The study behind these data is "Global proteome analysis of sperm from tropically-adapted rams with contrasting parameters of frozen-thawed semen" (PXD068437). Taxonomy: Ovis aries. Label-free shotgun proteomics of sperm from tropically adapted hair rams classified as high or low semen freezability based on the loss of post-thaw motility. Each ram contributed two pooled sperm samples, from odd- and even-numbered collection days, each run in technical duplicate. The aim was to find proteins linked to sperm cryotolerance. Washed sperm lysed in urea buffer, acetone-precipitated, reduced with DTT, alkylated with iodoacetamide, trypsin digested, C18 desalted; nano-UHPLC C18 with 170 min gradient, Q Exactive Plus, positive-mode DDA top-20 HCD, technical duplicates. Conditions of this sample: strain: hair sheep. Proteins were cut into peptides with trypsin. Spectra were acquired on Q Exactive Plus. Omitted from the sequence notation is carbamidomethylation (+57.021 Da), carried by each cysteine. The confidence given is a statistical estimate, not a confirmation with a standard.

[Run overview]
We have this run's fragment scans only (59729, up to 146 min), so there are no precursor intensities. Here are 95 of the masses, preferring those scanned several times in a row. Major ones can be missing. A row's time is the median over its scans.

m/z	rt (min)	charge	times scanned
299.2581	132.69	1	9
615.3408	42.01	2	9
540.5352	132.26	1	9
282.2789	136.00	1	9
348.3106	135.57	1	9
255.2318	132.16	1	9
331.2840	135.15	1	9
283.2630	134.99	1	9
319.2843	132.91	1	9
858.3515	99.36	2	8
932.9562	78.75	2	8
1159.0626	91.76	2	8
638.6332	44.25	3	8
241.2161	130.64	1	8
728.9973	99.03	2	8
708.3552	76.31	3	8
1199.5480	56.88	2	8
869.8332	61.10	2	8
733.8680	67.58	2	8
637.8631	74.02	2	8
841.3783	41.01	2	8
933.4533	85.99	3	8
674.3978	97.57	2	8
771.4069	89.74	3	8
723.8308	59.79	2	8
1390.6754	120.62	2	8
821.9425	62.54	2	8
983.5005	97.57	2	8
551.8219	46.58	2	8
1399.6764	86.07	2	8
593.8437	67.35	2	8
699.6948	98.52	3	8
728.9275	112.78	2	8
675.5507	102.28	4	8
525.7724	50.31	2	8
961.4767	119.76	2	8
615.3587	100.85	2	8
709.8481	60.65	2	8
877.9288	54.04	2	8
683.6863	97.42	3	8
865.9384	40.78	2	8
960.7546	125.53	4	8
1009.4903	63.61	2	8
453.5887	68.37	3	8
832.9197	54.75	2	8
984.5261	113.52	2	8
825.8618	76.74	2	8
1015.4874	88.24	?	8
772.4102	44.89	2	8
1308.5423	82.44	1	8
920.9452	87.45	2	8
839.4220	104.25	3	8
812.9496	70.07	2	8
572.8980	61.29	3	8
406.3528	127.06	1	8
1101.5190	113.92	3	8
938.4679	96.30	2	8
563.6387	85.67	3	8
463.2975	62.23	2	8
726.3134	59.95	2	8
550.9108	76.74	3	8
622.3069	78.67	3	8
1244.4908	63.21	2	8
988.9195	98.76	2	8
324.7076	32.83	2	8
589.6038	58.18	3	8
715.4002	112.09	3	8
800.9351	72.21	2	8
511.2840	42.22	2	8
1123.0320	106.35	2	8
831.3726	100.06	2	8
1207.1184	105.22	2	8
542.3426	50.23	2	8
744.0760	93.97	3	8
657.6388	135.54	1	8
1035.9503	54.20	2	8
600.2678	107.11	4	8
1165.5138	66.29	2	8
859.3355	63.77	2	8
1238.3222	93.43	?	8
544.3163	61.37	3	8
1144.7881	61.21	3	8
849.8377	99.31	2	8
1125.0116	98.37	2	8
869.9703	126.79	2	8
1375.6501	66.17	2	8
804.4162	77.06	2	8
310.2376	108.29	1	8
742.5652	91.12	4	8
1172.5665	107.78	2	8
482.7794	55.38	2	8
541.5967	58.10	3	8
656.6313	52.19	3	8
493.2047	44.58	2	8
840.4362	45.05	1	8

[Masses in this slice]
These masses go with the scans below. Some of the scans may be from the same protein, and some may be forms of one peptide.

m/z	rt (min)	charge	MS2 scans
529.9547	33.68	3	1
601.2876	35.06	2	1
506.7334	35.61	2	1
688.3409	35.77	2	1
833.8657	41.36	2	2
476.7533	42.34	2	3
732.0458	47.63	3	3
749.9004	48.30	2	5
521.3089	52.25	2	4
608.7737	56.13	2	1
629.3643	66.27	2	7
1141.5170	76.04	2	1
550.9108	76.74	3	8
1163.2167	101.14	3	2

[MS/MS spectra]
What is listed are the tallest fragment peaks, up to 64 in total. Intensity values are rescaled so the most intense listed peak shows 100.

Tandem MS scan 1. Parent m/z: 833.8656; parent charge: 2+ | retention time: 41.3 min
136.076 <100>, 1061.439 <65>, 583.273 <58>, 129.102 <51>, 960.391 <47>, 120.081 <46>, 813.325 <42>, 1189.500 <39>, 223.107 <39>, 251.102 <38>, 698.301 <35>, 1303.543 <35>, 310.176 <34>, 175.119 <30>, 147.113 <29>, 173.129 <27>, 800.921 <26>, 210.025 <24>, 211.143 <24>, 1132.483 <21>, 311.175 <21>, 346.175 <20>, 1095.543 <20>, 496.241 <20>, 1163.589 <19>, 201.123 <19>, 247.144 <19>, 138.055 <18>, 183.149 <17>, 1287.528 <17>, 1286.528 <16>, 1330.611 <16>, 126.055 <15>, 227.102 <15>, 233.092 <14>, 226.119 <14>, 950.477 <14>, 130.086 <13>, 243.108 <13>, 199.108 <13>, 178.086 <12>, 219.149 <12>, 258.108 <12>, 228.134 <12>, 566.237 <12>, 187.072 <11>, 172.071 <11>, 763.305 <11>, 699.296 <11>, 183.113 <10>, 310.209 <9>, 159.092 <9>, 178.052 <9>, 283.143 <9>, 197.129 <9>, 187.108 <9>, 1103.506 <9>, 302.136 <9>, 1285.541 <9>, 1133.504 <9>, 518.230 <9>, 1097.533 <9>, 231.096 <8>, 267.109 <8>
Leading candidate: YSINGATFDDSGEYK [near certain]
From: High affinity immunoglobulin gamma Fc receptor I (JEQ12_000783, A0A836AGE6)
Annotated peaks:
ion	m/z
imm F	120.081
y1-H2O	129.102
y1-NH3	130.086
imm Y	136.076
y1	147.113
int(NG)	172.071
int(SI-CO)	173.129
int(SI-H2O)	183.113
int(GE)	187.072
int(SI)	201.123
a2	223.107
int(IN)	228.134
b2-H2O	233.092
int(NGA)	243.108
b2	251.102
y2	310.176
b3-H2O	346.175
y4	496.241
b5-NH3	518.230
y5-NH3	566.237
y5	583.273
y6	698.301
y7	813.325
y8	960.391
y9	1061.439
y10	1132.483
y11	1189.500
y12-H2O	1285.541
y12-NH3	1286.528
y12-NH3 iso1	1287.528
y12	1303.543

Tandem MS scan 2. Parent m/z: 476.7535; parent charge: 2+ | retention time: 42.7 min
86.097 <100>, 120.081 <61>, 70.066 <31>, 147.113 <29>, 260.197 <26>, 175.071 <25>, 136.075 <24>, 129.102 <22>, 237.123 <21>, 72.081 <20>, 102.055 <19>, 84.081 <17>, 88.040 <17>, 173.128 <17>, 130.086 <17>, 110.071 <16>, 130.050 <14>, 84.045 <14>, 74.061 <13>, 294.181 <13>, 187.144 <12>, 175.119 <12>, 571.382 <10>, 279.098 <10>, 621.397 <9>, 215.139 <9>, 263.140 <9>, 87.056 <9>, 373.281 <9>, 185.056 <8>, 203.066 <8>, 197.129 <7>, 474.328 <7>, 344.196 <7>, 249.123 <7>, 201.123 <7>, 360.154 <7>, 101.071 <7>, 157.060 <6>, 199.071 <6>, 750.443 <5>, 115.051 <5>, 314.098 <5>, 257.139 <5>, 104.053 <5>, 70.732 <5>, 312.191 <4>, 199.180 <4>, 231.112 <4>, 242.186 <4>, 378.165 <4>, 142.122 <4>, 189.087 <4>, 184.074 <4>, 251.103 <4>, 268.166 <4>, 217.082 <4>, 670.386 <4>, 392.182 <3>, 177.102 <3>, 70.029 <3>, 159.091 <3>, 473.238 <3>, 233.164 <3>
Leading candidate: DSEFTILK [near certain]
From: High affinity immunoglobulin gamma Fc receptor I (JEQ12_000783, A0A836AGE6)
Annotated peaks:
ion	m/z
imm T	74.061
imm E-H2O	84.045
imm K-NH3	84.081
imm L/I	86.097
a1	88.040
imm E	102.055
imm F	120.081
y1-H2O	129.102
y1-NH3	130.086
y1	147.113
a2	175.071
b2-H2O	185.056
int(TI-CO)	187.144
int(SE-CO)	189.087
int(TI-H2O)	197.129
int(SE-H2O)	199.071
b2	203.066
int(TI)	215.139
int(SE)	217.082
int(FT-H2O)	231.112
y2-H2O	242.186
int(FT)	249.123
y2	260.197
b3-H2O	314.098
int(EFT-H2O)	360.154
y3	373.281
int(EFT)	378.165
y4	474.328
y5	621.397
y6	750.443

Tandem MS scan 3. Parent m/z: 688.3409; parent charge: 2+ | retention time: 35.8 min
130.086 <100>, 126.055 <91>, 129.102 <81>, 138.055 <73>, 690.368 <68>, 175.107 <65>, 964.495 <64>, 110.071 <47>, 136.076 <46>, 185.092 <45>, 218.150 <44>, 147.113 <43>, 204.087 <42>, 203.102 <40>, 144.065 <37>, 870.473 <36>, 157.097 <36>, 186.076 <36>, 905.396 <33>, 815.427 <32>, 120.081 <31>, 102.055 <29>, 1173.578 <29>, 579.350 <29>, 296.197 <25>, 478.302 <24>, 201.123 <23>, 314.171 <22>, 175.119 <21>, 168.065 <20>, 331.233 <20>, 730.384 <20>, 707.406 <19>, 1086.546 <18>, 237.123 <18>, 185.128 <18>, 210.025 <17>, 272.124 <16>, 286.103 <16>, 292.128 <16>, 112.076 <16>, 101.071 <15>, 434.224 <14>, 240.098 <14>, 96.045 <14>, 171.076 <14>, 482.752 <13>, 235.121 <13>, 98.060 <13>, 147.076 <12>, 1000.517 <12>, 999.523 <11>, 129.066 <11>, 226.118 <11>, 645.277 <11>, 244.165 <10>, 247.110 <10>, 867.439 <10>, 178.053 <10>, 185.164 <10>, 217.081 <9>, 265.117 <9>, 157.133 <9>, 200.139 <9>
Leading candidate: TTSSEYQTFIAK [near certain]
From: High affinity immunoglobulin gamma Fc receptor I (JEQ12_000783, A0A836AGE6)
Annotated peaks:
ion	m/z
imm Q	101.071
imm E	102.055
imm F	120.081
y1-H2O	129.102
y1-NH3	130.086
imm Y	136.076
y1	147.113
a2	175.107
b2-H2O	185.092
y2-H2O	200.139
y2-NH3	201.123
b2	203.102
y2	218.150
b3-H2O	272.124
y3	331.233
y4	478.302
y5	579.350
y6	707.406
y7	870.473
y8	999.523
y9	1086.546
y10	1173.578

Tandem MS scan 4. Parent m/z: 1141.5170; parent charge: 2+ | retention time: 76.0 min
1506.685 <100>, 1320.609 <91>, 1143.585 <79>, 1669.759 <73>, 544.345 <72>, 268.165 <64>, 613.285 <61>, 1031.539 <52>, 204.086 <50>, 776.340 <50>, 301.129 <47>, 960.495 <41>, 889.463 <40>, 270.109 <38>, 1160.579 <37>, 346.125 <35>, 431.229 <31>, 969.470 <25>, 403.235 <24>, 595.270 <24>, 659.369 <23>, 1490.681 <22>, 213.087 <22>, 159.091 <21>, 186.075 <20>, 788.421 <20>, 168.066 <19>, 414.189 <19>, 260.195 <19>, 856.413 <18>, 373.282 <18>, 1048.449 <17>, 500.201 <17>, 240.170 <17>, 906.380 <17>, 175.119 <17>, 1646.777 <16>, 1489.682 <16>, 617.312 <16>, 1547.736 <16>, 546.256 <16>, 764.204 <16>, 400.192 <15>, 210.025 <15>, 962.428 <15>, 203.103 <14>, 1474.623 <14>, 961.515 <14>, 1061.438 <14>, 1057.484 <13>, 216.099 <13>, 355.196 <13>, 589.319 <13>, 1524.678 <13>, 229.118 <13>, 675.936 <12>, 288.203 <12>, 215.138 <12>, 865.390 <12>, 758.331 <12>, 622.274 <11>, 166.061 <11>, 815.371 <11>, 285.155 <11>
Leading candidate: TEDPGLYWCEAATEDGNLIK [near certain]
From: High affinity immunoglobulin gamma Fc receptor I (JEQ12_000783, A0A836AGE6)
Annotated peaks:
ion	m/z
imm W	159.091
a2	203.103
b2-H2O	213.087
y2	260.195
int(PGL)	268.165
int(DPG)	270.109
int(GNL)	285.155
b3	346.125
y3	373.282
int(PGLY)	431.229
b5	500.201
y5	544.345
b6-H2O	595.270
b6	613.285
int(PGLYW)	617.312
y6	659.369
b7-H2O	758.331
b7	776.340
y7	788.421
y8	889.463
y9	960.495
b8	962.428
y10	1031.539
y11	1160.579
y12	1320.609
y13-NH3	1489.682
y13-NH3 iso1	1490.681
y13	1506.685
y14	1669.759

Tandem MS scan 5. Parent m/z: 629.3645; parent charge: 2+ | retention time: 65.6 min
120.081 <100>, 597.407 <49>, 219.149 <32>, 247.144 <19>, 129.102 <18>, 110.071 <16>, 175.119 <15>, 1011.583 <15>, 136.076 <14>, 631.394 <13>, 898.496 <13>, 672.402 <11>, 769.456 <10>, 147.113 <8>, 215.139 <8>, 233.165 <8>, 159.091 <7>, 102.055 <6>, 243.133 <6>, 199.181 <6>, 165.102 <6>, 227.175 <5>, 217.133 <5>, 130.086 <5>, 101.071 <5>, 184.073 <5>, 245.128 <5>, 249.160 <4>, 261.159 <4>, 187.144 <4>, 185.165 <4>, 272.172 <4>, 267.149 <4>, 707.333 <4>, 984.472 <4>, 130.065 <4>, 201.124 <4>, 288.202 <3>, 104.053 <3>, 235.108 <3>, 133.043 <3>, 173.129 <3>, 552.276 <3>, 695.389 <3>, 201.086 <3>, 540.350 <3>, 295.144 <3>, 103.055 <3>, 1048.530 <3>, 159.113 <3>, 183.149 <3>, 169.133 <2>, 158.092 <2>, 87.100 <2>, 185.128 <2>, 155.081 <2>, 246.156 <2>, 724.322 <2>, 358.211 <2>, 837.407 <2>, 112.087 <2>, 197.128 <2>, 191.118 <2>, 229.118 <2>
Leading candidate: VFLEGDPLVLR [near certain]
From: High affinity immunoglobulin gamma Fc receptor I (JEQ12_000783, A0A836AGE6)
Annotated peaks:
ion	m/z
imm E	102.055
imm R-NH3	112.087
imm F	120.081
y1-NH3	158.092
y1	175.119
int(LE-CO)	215.139
a2	219.149
int(FL-CO)	233.165
int(LE)	243.133
b2	247.144
int(FL)	261.159
y2	288.202
y5	597.407
y7	769.456
y8	898.496
y9	1011.583

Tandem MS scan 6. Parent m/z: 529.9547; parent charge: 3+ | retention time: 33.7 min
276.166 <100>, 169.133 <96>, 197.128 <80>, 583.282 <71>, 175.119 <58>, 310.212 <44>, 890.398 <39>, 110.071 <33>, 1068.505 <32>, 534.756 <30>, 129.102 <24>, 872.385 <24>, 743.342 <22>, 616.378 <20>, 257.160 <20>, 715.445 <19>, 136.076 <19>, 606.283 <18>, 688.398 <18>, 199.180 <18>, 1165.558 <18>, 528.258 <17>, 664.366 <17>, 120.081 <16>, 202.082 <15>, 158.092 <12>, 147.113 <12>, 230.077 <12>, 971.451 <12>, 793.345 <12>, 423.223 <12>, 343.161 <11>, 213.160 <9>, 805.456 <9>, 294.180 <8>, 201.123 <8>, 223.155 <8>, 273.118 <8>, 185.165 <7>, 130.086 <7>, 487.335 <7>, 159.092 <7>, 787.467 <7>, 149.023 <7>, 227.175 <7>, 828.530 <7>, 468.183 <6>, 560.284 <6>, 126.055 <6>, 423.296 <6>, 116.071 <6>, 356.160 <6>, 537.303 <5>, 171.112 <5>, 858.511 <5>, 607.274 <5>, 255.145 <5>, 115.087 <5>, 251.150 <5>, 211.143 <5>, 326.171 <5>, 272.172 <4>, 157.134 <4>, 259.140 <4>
Leading candidate: PVLIPPVEHSQDTR [near certain]
From: Uncharacterized protein (JEQ12_016166, A0A6P3TNC9)
Annotated peaks:
ion	m/z
imm H	110.071
y1-NH3	158.092
a2	169.133
y1	175.119
int(VL-CO)	185.165
b2	197.128
int(LI-CO)	199.180
int(IP)	211.143
int(VL)	213.160
int(LI)	227.175
y2-NH3	259.140
y2	276.166
int(PPV)	294.180
b3	310.212
int(PVE)	326.171
int(PPVE)	423.223
b4	423.296
int(HSQD)	468.183
y9 2+	534.756
int(PPVEH)	560.284
y10 2+	583.282
y5	606.283
y6	743.342
y7	872.385
y8	971.451
y9	1068.505
y10	1165.558

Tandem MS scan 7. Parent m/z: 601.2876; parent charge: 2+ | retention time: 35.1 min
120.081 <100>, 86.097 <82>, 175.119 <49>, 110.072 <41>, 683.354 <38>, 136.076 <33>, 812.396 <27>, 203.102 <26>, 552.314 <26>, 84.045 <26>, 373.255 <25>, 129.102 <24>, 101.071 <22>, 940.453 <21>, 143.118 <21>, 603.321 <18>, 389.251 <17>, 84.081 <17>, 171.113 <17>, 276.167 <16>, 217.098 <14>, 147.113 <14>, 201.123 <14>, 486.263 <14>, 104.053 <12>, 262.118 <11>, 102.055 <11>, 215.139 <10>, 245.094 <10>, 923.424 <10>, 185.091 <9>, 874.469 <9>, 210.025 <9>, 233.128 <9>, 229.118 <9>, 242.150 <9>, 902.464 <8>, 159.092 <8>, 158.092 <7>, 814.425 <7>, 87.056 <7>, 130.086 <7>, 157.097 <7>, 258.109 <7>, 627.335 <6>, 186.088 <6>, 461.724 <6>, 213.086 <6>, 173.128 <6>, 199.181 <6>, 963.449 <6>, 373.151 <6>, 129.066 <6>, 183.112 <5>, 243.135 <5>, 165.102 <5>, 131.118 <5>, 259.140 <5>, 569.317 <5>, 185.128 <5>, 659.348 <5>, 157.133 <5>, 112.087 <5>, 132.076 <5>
Leading candidate: FNQEMYITR [near certain]
From: Uncharacterized protein (JEQ12_016166, A0A6P3TNC9)
Annotated peaks:
ion	m/z
imm E-H2O	84.045
imm L/I	86.097
imm N	87.056
imm Q	101.071
imm E	102.055
imm M	104.053
imm R-NH3	112.087
imm F	120.081
imm Y	136.076
y1-NH3	158.092
y1	175.119
int(IT)	215.139
b2-NH3	245.094
int(QE)	258.109
y2-NH3	259.140
b2	262.118
y2	276.167
b3-NH3	373.151
y3	389.251
y7-H2O 2+	461.724
y4	552.314
y5	683.354
y6	812.396
y7-NH3	923.424
y7	940.453

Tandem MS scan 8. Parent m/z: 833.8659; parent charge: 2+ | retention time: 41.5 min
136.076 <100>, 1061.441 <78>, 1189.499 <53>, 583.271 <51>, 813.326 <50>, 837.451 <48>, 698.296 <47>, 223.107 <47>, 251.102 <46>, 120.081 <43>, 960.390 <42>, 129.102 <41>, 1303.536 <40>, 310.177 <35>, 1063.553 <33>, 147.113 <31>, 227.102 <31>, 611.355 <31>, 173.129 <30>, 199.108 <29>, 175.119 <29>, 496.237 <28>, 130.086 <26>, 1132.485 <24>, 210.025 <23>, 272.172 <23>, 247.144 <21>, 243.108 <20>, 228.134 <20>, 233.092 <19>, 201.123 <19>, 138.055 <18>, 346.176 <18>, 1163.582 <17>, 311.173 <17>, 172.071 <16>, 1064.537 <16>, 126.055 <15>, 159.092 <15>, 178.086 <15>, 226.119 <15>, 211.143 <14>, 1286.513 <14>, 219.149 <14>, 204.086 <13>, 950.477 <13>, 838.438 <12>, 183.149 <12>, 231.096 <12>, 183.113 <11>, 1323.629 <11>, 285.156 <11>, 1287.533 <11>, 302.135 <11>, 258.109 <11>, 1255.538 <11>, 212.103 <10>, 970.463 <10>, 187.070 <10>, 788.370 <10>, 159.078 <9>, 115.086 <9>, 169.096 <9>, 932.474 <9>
The same precursor as scan 1 and at about the same time. Recurring here: scan 1's y5, y6, y7, y8, y9, y10, y11 and y12.
Leading candidate: YSINGATFDDSGEYK [near certain]
From: High affinity immunoglobulin gamma Fc receptor I (JEQ12_000783, A0A836AGE6)
Annotated peaks:
ion	m/z
imm F	120.081
y1-H2O	129.102
y1-NH3	130.086
imm Y	136.076
y1	147.113
int(GE-CO)	159.078
int(NG)	172.071
int(SI-CO)	173.129
int(SI-H2O)	183.113
int(GE)	187.070
int(SI)	201.123
a2	223.107
int(IN)	228.134
b2-H2O	233.092
int(NGA)	243.108
b2	251.102
int(ING)	285.156
y2	310.177
b3-H2O	346.176
y4	496.237
y5	583.271
y6	698.296
y7	813.326
y8	960.390
y9	1061.441
y10	1132.485
y11	1189.499
y12-NH3	1286.513
y12	1303.536

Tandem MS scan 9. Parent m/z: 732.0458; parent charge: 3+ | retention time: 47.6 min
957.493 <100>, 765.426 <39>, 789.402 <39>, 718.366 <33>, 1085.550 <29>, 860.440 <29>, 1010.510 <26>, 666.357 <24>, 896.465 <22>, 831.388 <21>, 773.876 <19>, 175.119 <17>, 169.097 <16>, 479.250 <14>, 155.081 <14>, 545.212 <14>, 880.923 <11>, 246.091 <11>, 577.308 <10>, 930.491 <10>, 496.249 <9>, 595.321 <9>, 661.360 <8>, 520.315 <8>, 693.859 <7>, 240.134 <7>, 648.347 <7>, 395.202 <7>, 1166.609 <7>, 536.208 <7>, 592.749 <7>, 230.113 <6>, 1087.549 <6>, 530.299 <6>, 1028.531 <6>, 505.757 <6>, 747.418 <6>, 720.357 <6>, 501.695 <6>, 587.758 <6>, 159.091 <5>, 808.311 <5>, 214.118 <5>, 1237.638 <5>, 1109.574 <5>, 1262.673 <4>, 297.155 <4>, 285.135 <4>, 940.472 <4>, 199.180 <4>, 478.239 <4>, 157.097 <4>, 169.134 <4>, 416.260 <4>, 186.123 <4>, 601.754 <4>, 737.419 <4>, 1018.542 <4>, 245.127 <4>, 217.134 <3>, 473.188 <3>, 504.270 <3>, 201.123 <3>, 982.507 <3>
Leading candidate: SGLHTVAVMNVGAPAAGMNAAVR [near certain]
From: ATP-dependent 6-phosphofructokinase (JEQ12_014446, A0A836D7U3)
Annotated peaks:
ion	m/z
int(VG)	157.097
int(AP)	169.097
y1	175.119
int(NV-CO)	186.123
int(TV)	201.123
int(NV)	214.118
b3-H2O	240.134
int(MN)	246.091
int(GAPA)	297.155
b4	395.202
y4	416.260
b5-H2O	478.239
y10 2+	479.250
b5	496.249
b10 2+	505.757
y5	530.299
b6-H2O	577.308
b6	595.321
b7-H2O	648.347
b7	666.357
y7	718.366
b8-H2O	747.418
b8	765.426
y8	789.402
y9	860.440
b19-H2O 2+	880.923
b9	896.465
y10-NH3	940.472
y10	957.493
a10	982.507
b10	1010.510
y11	1028.531
y12	1085.550
b11	1109.574
b12	1166.609
b13	1237.638

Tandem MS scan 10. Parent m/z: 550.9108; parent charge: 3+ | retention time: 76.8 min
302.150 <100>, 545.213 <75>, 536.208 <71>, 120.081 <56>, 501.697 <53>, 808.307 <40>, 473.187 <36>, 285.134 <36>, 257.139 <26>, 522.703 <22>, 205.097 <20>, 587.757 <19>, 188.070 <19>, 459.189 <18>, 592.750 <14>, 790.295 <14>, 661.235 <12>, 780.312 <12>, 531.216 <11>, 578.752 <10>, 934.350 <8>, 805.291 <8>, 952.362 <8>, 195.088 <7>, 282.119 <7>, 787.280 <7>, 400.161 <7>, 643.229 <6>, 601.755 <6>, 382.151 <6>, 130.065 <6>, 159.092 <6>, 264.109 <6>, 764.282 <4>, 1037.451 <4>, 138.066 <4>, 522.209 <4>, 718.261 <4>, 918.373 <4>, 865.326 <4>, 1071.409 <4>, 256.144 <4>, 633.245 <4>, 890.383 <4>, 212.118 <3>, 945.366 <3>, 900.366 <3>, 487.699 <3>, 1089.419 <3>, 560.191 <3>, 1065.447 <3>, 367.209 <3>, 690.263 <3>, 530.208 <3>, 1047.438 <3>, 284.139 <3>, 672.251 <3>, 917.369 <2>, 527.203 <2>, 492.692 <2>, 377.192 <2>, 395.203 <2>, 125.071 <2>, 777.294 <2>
Leading candidate: M[+15.9949]LSTLSQCEFSM[+15.9949]GK [toss-up]
From: THO complex subunit 7 homolog (THOC7, A0A6P3YMW8), if the peptide is right
Annotated peaks:
ion	m/z
imm F	120.081
y5-H2O 2+	284.139
y8-H2O 2+	492.692
y8 2+	501.697
y9-H2O 2+	536.208
y9 2+	545.213
y10-H2O 2+	592.750
y10 2+	601.755
y9-H2O	1071.409
y9	1089.419

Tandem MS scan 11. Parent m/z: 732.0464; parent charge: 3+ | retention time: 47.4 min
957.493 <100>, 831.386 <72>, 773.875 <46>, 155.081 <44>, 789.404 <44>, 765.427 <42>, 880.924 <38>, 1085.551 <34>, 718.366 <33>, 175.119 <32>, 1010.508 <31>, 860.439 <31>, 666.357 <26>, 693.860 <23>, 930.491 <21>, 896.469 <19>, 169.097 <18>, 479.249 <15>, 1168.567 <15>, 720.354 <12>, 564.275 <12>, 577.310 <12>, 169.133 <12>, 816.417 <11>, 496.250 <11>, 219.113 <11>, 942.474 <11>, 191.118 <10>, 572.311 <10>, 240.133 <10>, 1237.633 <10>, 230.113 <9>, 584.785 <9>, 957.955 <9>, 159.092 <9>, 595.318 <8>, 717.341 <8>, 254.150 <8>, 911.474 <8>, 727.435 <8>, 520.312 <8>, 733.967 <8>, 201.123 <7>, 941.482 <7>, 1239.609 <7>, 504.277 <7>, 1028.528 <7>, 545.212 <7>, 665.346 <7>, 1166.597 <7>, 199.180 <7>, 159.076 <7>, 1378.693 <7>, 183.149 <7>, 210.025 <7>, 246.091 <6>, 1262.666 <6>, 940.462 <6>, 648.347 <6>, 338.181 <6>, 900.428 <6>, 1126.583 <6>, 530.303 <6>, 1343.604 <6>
The same precursor as scan 9 and at about the same time. Recurring here: scan 9's y5, y7, y8, y9, y10, y10 2+, y11 and y12.
Leading candidate: SGLHTVAVMNVGAPAAGMNAAVR [near certain]
From: ATP-dependent 6-phosphofructokinase (JEQ12_014446, A0A836D7U3)
Annotated peaks:
ion	m/z
int(AP)	169.097
y1	175.119
int(TV)	201.123
b3-H2O	240.133
int(MN)	246.091
int(HTV)	338.181
y10 2+	479.249
b5	496.250
y5	530.303
b6-H2O	577.310
b6	595.318
b7-H2O	648.347
b7	666.357
y7	718.366
b8	765.427
y8	789.404
y9	860.439
b19-H2O 2+	880.924
b9	896.469
y10-NH3	940.462
y10	957.493
b10	1010.508
y11	1028.528
y12	1085.551
b12	1166.597
b13	1237.633

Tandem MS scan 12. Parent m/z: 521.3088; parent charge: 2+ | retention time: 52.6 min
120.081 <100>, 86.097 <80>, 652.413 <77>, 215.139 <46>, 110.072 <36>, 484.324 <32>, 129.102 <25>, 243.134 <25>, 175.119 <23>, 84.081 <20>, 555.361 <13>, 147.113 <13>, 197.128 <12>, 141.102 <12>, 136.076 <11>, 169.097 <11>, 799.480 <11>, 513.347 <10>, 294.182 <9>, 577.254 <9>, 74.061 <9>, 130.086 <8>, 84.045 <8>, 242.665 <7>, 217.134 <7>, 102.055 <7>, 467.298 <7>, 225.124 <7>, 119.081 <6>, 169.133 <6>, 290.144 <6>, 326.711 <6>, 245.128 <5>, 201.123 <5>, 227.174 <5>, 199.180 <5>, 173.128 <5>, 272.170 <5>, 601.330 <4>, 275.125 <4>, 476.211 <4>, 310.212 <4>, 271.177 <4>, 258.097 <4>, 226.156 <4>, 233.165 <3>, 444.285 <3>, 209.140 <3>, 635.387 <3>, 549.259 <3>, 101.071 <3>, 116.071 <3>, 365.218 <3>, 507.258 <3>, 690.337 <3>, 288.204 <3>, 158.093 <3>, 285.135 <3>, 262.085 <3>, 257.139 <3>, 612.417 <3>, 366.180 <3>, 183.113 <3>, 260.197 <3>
Leading candidate: ELFPAPVLR [near certain]
From: High affinity immunoglobulin gamma Fc receptor I (JEQ12_000783, A0A836AGE6)
Annotated peaks:
ion	m/z
imm E-H2O	84.045
imm L/I	86.097
a1	102.055
imm F	120.081
int(PA-CO)	141.102
y1-NH3	158.093
int(PA)	169.097
int(PV-CO)	169.133
y1	175.119
int(PV)	197.128
a2	215.139
int(FP-CO)	217.134
b2-H2O	225.124
y4 2+	242.665
b2	243.134
int(FP)	245.128
y2-NH3	271.177
y2	288.204
int(PVL)	310.212
y6 2+	326.711
int(PAPV)	365.218
y4-NH3	467.298
y4	484.324
y5	555.361
y6-NH3	635.387
y6	652.413
y7	799.480

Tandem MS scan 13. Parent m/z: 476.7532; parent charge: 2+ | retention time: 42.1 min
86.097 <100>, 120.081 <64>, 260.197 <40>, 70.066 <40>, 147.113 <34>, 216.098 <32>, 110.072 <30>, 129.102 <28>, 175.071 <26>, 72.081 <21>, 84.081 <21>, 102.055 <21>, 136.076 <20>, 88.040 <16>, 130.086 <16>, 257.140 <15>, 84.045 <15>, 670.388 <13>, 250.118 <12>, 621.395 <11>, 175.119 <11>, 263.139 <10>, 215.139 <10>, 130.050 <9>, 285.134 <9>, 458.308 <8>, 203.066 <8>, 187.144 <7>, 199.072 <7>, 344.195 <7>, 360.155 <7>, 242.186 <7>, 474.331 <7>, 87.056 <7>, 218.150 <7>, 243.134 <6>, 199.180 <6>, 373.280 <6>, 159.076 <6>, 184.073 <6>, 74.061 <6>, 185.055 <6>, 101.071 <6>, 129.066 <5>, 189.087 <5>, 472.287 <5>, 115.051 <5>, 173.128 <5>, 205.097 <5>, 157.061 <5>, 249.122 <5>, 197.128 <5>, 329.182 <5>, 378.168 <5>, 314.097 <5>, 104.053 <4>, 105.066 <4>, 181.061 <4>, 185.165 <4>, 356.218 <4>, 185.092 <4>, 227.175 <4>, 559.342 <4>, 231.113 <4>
The same precursor as scan 2. Recurring here: that scan's b2, y1, y2, y3, y4 and y5.
Leading candidate: DSEFTILK [near certain]
From: High affinity immunoglobulin gamma Fc receptor I (JEQ12_000783, A0A836AGE6)
Annotated peaks:
ion	m/z
imm T	74.061
imm E-H2O	84.045
imm K-NH3	84.081
imm L/I	86.097
a1	88.040
imm E	102.055
imm F	120.081
y1-H2O	129.102
y1-NH3	130.086
y1	147.113
a2	175.071
b2-H2O	185.055
int(TI-CO)	187.144
int(TI-H2O)	197.128
int(IL-CO)	199.180
b2	203.066
int(TI)	215.139
int(IL)	227.175
int(FT-H2O)	231.113
y2-H2O	242.186
int(FT)	249.122
y2	260.197
b3-H2O	314.097
int(EFT-H2O)	360.155
y3	373.280
int(EFT)	378.168
y4	474.331
y5	621.395

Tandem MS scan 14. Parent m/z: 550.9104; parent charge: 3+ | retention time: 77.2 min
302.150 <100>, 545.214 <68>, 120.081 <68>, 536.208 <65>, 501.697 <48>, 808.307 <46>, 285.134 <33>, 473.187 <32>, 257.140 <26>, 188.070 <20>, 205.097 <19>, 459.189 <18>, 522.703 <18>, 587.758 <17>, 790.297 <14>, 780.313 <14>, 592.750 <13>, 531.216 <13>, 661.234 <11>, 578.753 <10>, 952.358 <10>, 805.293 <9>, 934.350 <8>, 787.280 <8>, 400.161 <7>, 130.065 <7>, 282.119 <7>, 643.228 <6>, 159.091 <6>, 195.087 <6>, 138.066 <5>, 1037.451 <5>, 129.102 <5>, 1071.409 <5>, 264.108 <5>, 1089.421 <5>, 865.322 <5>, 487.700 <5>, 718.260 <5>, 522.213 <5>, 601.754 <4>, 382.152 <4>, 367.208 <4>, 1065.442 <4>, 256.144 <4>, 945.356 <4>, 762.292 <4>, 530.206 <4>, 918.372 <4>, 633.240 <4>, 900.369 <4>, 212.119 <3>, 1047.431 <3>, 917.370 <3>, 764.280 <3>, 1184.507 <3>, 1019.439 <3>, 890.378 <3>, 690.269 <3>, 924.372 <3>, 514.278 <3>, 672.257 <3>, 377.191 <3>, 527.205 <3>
Leading candidate: M[+15.9949]LSTLSQCEFSM[+15.9949]GK [toss-up]
From: THO complex subunit 7 homolog (THOC7, A0A6P3YMW8), if the peptide is right
Annotated peaks:
ion	m/z
imm F	120.081
y1-H2O	129.102
y8 2+	501.697
y9-H2O 2+	536.208
y9 2+	545.214
y10-H2O 2+	592.750
y10 2+	601.754
y9-H2O	1071.409
y9	1089.421
y10-H2O	1184.507

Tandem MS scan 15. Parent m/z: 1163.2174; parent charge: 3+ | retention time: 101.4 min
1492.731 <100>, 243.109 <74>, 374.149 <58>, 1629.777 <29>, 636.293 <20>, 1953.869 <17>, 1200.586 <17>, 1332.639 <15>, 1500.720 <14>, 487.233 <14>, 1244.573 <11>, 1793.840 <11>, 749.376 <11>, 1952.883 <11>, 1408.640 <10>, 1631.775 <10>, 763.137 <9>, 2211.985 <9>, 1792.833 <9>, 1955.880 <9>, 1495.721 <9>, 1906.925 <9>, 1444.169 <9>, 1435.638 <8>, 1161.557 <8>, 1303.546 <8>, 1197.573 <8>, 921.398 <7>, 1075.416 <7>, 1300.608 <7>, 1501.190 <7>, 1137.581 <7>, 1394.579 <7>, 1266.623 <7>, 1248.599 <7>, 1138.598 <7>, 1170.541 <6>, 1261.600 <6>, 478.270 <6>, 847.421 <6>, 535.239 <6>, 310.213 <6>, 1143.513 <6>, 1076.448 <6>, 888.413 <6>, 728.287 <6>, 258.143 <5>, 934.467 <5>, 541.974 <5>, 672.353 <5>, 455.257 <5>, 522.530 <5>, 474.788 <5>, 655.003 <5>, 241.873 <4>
Leading candidate: no reliable match
Some peaks fit a peptide that may have been co-isolated: NQMILANTLFQCVCYHPEEFQIITSGTDR (3+, m/z 1162.55): b2 243.109, b3 374.149, b4 487.233, y6 636.293, y7 749.376, y13 1492.731, y14 1629.777, y16 1952.883, y18 2211.985

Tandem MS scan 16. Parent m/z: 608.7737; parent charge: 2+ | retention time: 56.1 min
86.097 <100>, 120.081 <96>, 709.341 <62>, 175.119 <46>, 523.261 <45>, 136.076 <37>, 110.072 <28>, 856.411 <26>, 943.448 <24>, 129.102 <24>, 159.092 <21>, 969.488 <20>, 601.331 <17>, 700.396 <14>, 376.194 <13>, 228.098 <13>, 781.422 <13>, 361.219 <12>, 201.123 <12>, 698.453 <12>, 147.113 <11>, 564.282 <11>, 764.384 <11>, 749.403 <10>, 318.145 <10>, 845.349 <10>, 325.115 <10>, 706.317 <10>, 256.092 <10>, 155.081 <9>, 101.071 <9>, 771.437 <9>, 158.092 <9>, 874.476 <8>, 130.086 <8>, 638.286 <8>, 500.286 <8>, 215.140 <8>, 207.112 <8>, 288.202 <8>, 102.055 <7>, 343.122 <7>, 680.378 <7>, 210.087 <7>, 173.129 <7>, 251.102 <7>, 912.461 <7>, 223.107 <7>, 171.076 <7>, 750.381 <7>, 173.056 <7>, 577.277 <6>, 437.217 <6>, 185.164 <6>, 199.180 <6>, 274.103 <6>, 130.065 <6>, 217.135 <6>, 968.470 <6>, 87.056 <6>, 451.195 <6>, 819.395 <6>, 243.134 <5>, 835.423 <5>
Leading candidate: DGTSFWFSNR [near certain]
From: High affinity immunoglobulin gamma Fc receptor I (JEQ12_000783, A0A836AGE6)
Annotated peaks:
ion	m/z
imm N	87.056
imm F	120.081
y1-NH3	158.092
imm W	159.092
b2	173.056
y1	175.119
b3-H2O	256.092
b3	274.103
b4-H2O	343.122
y3	376.194
y4	523.261
y5	709.341
y6	856.411
y7	943.448

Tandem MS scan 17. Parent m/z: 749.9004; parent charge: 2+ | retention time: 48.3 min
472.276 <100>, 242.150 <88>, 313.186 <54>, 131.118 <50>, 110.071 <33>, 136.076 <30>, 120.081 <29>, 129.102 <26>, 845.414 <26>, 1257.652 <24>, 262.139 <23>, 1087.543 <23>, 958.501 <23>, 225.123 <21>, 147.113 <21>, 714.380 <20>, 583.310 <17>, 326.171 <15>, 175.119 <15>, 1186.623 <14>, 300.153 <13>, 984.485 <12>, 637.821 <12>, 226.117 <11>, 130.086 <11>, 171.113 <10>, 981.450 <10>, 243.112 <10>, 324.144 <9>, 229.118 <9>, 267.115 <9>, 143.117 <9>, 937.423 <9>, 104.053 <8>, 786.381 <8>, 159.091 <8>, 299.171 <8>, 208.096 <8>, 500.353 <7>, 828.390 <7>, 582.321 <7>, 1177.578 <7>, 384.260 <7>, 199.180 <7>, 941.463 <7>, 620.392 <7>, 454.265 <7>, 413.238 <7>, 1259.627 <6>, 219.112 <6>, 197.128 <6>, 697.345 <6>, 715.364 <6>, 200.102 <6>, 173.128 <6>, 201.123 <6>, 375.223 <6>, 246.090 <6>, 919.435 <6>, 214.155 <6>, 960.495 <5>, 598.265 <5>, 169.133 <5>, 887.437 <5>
Leading candidate: LQAVELMNQPLDK [near certain]
From: Uncharacterized protein (JEQ12_016166, A0A6P3TNC9)
Annotated peaks:
ion	m/z
imm M	104.053
y1-H2O	129.102
y1-NH3	130.086
int(AV-CO)	143.117
y1	147.113
int(AV)	171.113
int(QA)	200.102
int(VE-CO)	201.123
a2	214.155
b2-NH3	225.123
int(QP)	226.117
int(VE)	229.118
b2	242.150
int(MN)	246.090
y2	262.139
int(QAV)	299.171
int(AVE)	300.153
b3	313.186
int(PLD)	326.171
y3	375.223
int(AVEL)	413.238
y4-H2O	454.265
y4	472.276
y5-H2O	582.321
y5-NH3	583.310
y6-NH3	697.345
y6	714.380
y7-NH3	828.390
y7	845.414
y8	958.501
y9	1087.543
y10	1186.623
y11	1257.652

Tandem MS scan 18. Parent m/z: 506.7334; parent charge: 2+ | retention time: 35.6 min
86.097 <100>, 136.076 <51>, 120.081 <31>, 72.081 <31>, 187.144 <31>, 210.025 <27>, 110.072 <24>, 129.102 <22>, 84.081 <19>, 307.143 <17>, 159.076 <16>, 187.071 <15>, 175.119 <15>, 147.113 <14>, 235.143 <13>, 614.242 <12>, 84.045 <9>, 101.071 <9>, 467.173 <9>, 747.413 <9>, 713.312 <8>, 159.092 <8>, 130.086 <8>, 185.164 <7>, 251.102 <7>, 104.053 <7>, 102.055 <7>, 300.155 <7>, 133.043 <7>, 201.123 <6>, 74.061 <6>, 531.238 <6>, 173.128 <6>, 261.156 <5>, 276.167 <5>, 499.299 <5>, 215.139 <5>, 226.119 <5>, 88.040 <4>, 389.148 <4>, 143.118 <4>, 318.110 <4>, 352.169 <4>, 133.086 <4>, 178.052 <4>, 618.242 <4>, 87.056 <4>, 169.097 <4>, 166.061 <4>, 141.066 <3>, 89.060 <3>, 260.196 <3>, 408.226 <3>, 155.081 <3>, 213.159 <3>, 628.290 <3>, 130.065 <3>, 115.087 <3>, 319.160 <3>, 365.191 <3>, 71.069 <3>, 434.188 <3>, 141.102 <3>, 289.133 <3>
Leading candidate: DALVFCCK [near certain]
From: Uncharacterized protein (JEQ12_016166, A0A6P3TNC9)
Annotated peaks:
ion	m/z
imm V	72.081
imm K-NH3	84.081
imm L/I	86.097
a1	88.040
imm F	120.081
y1-H2O	129.102
y1-NH3	130.086
imm C(cam)	133.043
y1	147.113
a2	159.076
int(LV-CO)	185.164
b2	187.071
int(LV)	213.159
y2-H2O	289.133
b3	300.155
y2	307.143
y3	467.173
y4	614.242
y5	713.312

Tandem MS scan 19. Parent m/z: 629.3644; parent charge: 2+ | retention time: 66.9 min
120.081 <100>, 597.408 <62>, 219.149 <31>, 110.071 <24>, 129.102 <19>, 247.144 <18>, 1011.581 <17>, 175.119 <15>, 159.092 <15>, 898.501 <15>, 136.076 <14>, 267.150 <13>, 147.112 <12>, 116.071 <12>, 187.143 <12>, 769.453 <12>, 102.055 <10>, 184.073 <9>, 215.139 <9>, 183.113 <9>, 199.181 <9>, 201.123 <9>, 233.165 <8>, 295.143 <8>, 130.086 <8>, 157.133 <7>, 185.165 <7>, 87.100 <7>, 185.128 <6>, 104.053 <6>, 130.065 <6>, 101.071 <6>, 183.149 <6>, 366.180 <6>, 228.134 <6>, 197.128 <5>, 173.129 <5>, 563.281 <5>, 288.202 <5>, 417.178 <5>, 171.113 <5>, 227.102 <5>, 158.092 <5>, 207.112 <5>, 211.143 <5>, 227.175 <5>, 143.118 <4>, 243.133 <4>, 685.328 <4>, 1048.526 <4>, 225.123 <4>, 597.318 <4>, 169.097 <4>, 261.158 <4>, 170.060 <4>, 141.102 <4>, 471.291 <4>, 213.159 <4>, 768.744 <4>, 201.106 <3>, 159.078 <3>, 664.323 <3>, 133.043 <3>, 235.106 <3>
Same precursor as scan 5. Recurring here: that scan's b2, y1, y2, y5, y7, y8 and y9.
Leading candidate: VFLEGDPLVLR [near certain]
From: High affinity immunoglobulin gamma Fc receptor I (JEQ12_000783, A0A836AGE6)
Annotated peaks:
ion	m/z
imm E	102.055
imm F	120.081
y1-NH3	158.092
y1	175.119
int(PL-CO)	183.149
int(LV-CO)	185.165
int(PL)	211.143
int(LV)	213.159
int(LE-CO)	215.139
a2	219.149
int(LE-H2O)	225.123
int(FL-CO)	233.165
int(LE)	243.133
b2	247.144
int(FL)	261.158
y2	288.202
y5	597.408
y7	769.453
y8	898.501
y9	1011.581

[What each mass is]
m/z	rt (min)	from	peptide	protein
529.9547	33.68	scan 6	PVLIPPVEHSQDTR	Uncharacterized protein (A0A6P3TNC9)
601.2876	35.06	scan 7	FNQEMYITR	Uncharacterized protein (A0A6P3TNC9)
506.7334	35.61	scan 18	DALVFCCK	Uncharacterized protein (A0A6P3TNC9)
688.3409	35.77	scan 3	TTSSEYQTFIAK	High affinity immunoglobulin gamma Fc receptor I (A0A836AGE6)
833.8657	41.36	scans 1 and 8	YSINGATFDDSGEYK	High affinity immunoglobulin gamma Fc receptor I (A0A836AGE6)
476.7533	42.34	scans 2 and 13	DSEFTILK	High affinity immunoglobulin gamma Fc receptor I (A0A836AGE6)
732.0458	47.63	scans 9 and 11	SGLHTVAVMNVGAPAAGMNAAVR	ATP-dependent 6-phosphofructokinase (A0A836D7U3)
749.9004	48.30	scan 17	LQAVELMNQPLDK	Uncharacterized protein (A0A6P3TNC9)
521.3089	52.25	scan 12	ELFPAPVLR	High affinity immunoglobulin gamma Fc receptor I (A0A836AGE6)
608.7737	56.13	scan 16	DGTSFWFSNR	High affinity immunoglobulin gamma Fc receptor I (A0A836AGE6)
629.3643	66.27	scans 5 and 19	VFLEGDPLVLR	High affinity immunoglobulin gamma Fc receptor I (A0A836AGE6)
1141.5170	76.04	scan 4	TEDPGLYWCEAATEDGNLIK	High affinity immunoglobulin gamma Fc receptor I (A0A836AGE6)
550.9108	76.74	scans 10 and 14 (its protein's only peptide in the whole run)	M[+15.9949]LSTLSQCEFSM[+15.9949]GK (uncertain)	THOC7, if the peptide is right (rests on one peptide)
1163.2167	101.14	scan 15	no label	-

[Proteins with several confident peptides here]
- Scans 1, 2, 3, 4, 5, 8, 12, 13, 16 and 19: 7 peptides of High affinity immunoglobulin gamma Fc receptor I (JEQ12_000783, A0A836AGE6). These scans cover residues 177-191, 220-230, 247-264, 294-302 and 347-378 of its 456 residues.
- Scans 6, 7, 17 and 18: 4 peptides of Uncharacterized protein (JEQ12_016166, A0A6P3TNC9). These scans cover residues 2-15, 232-239, 242-254 and 367-375 of its 500 residues.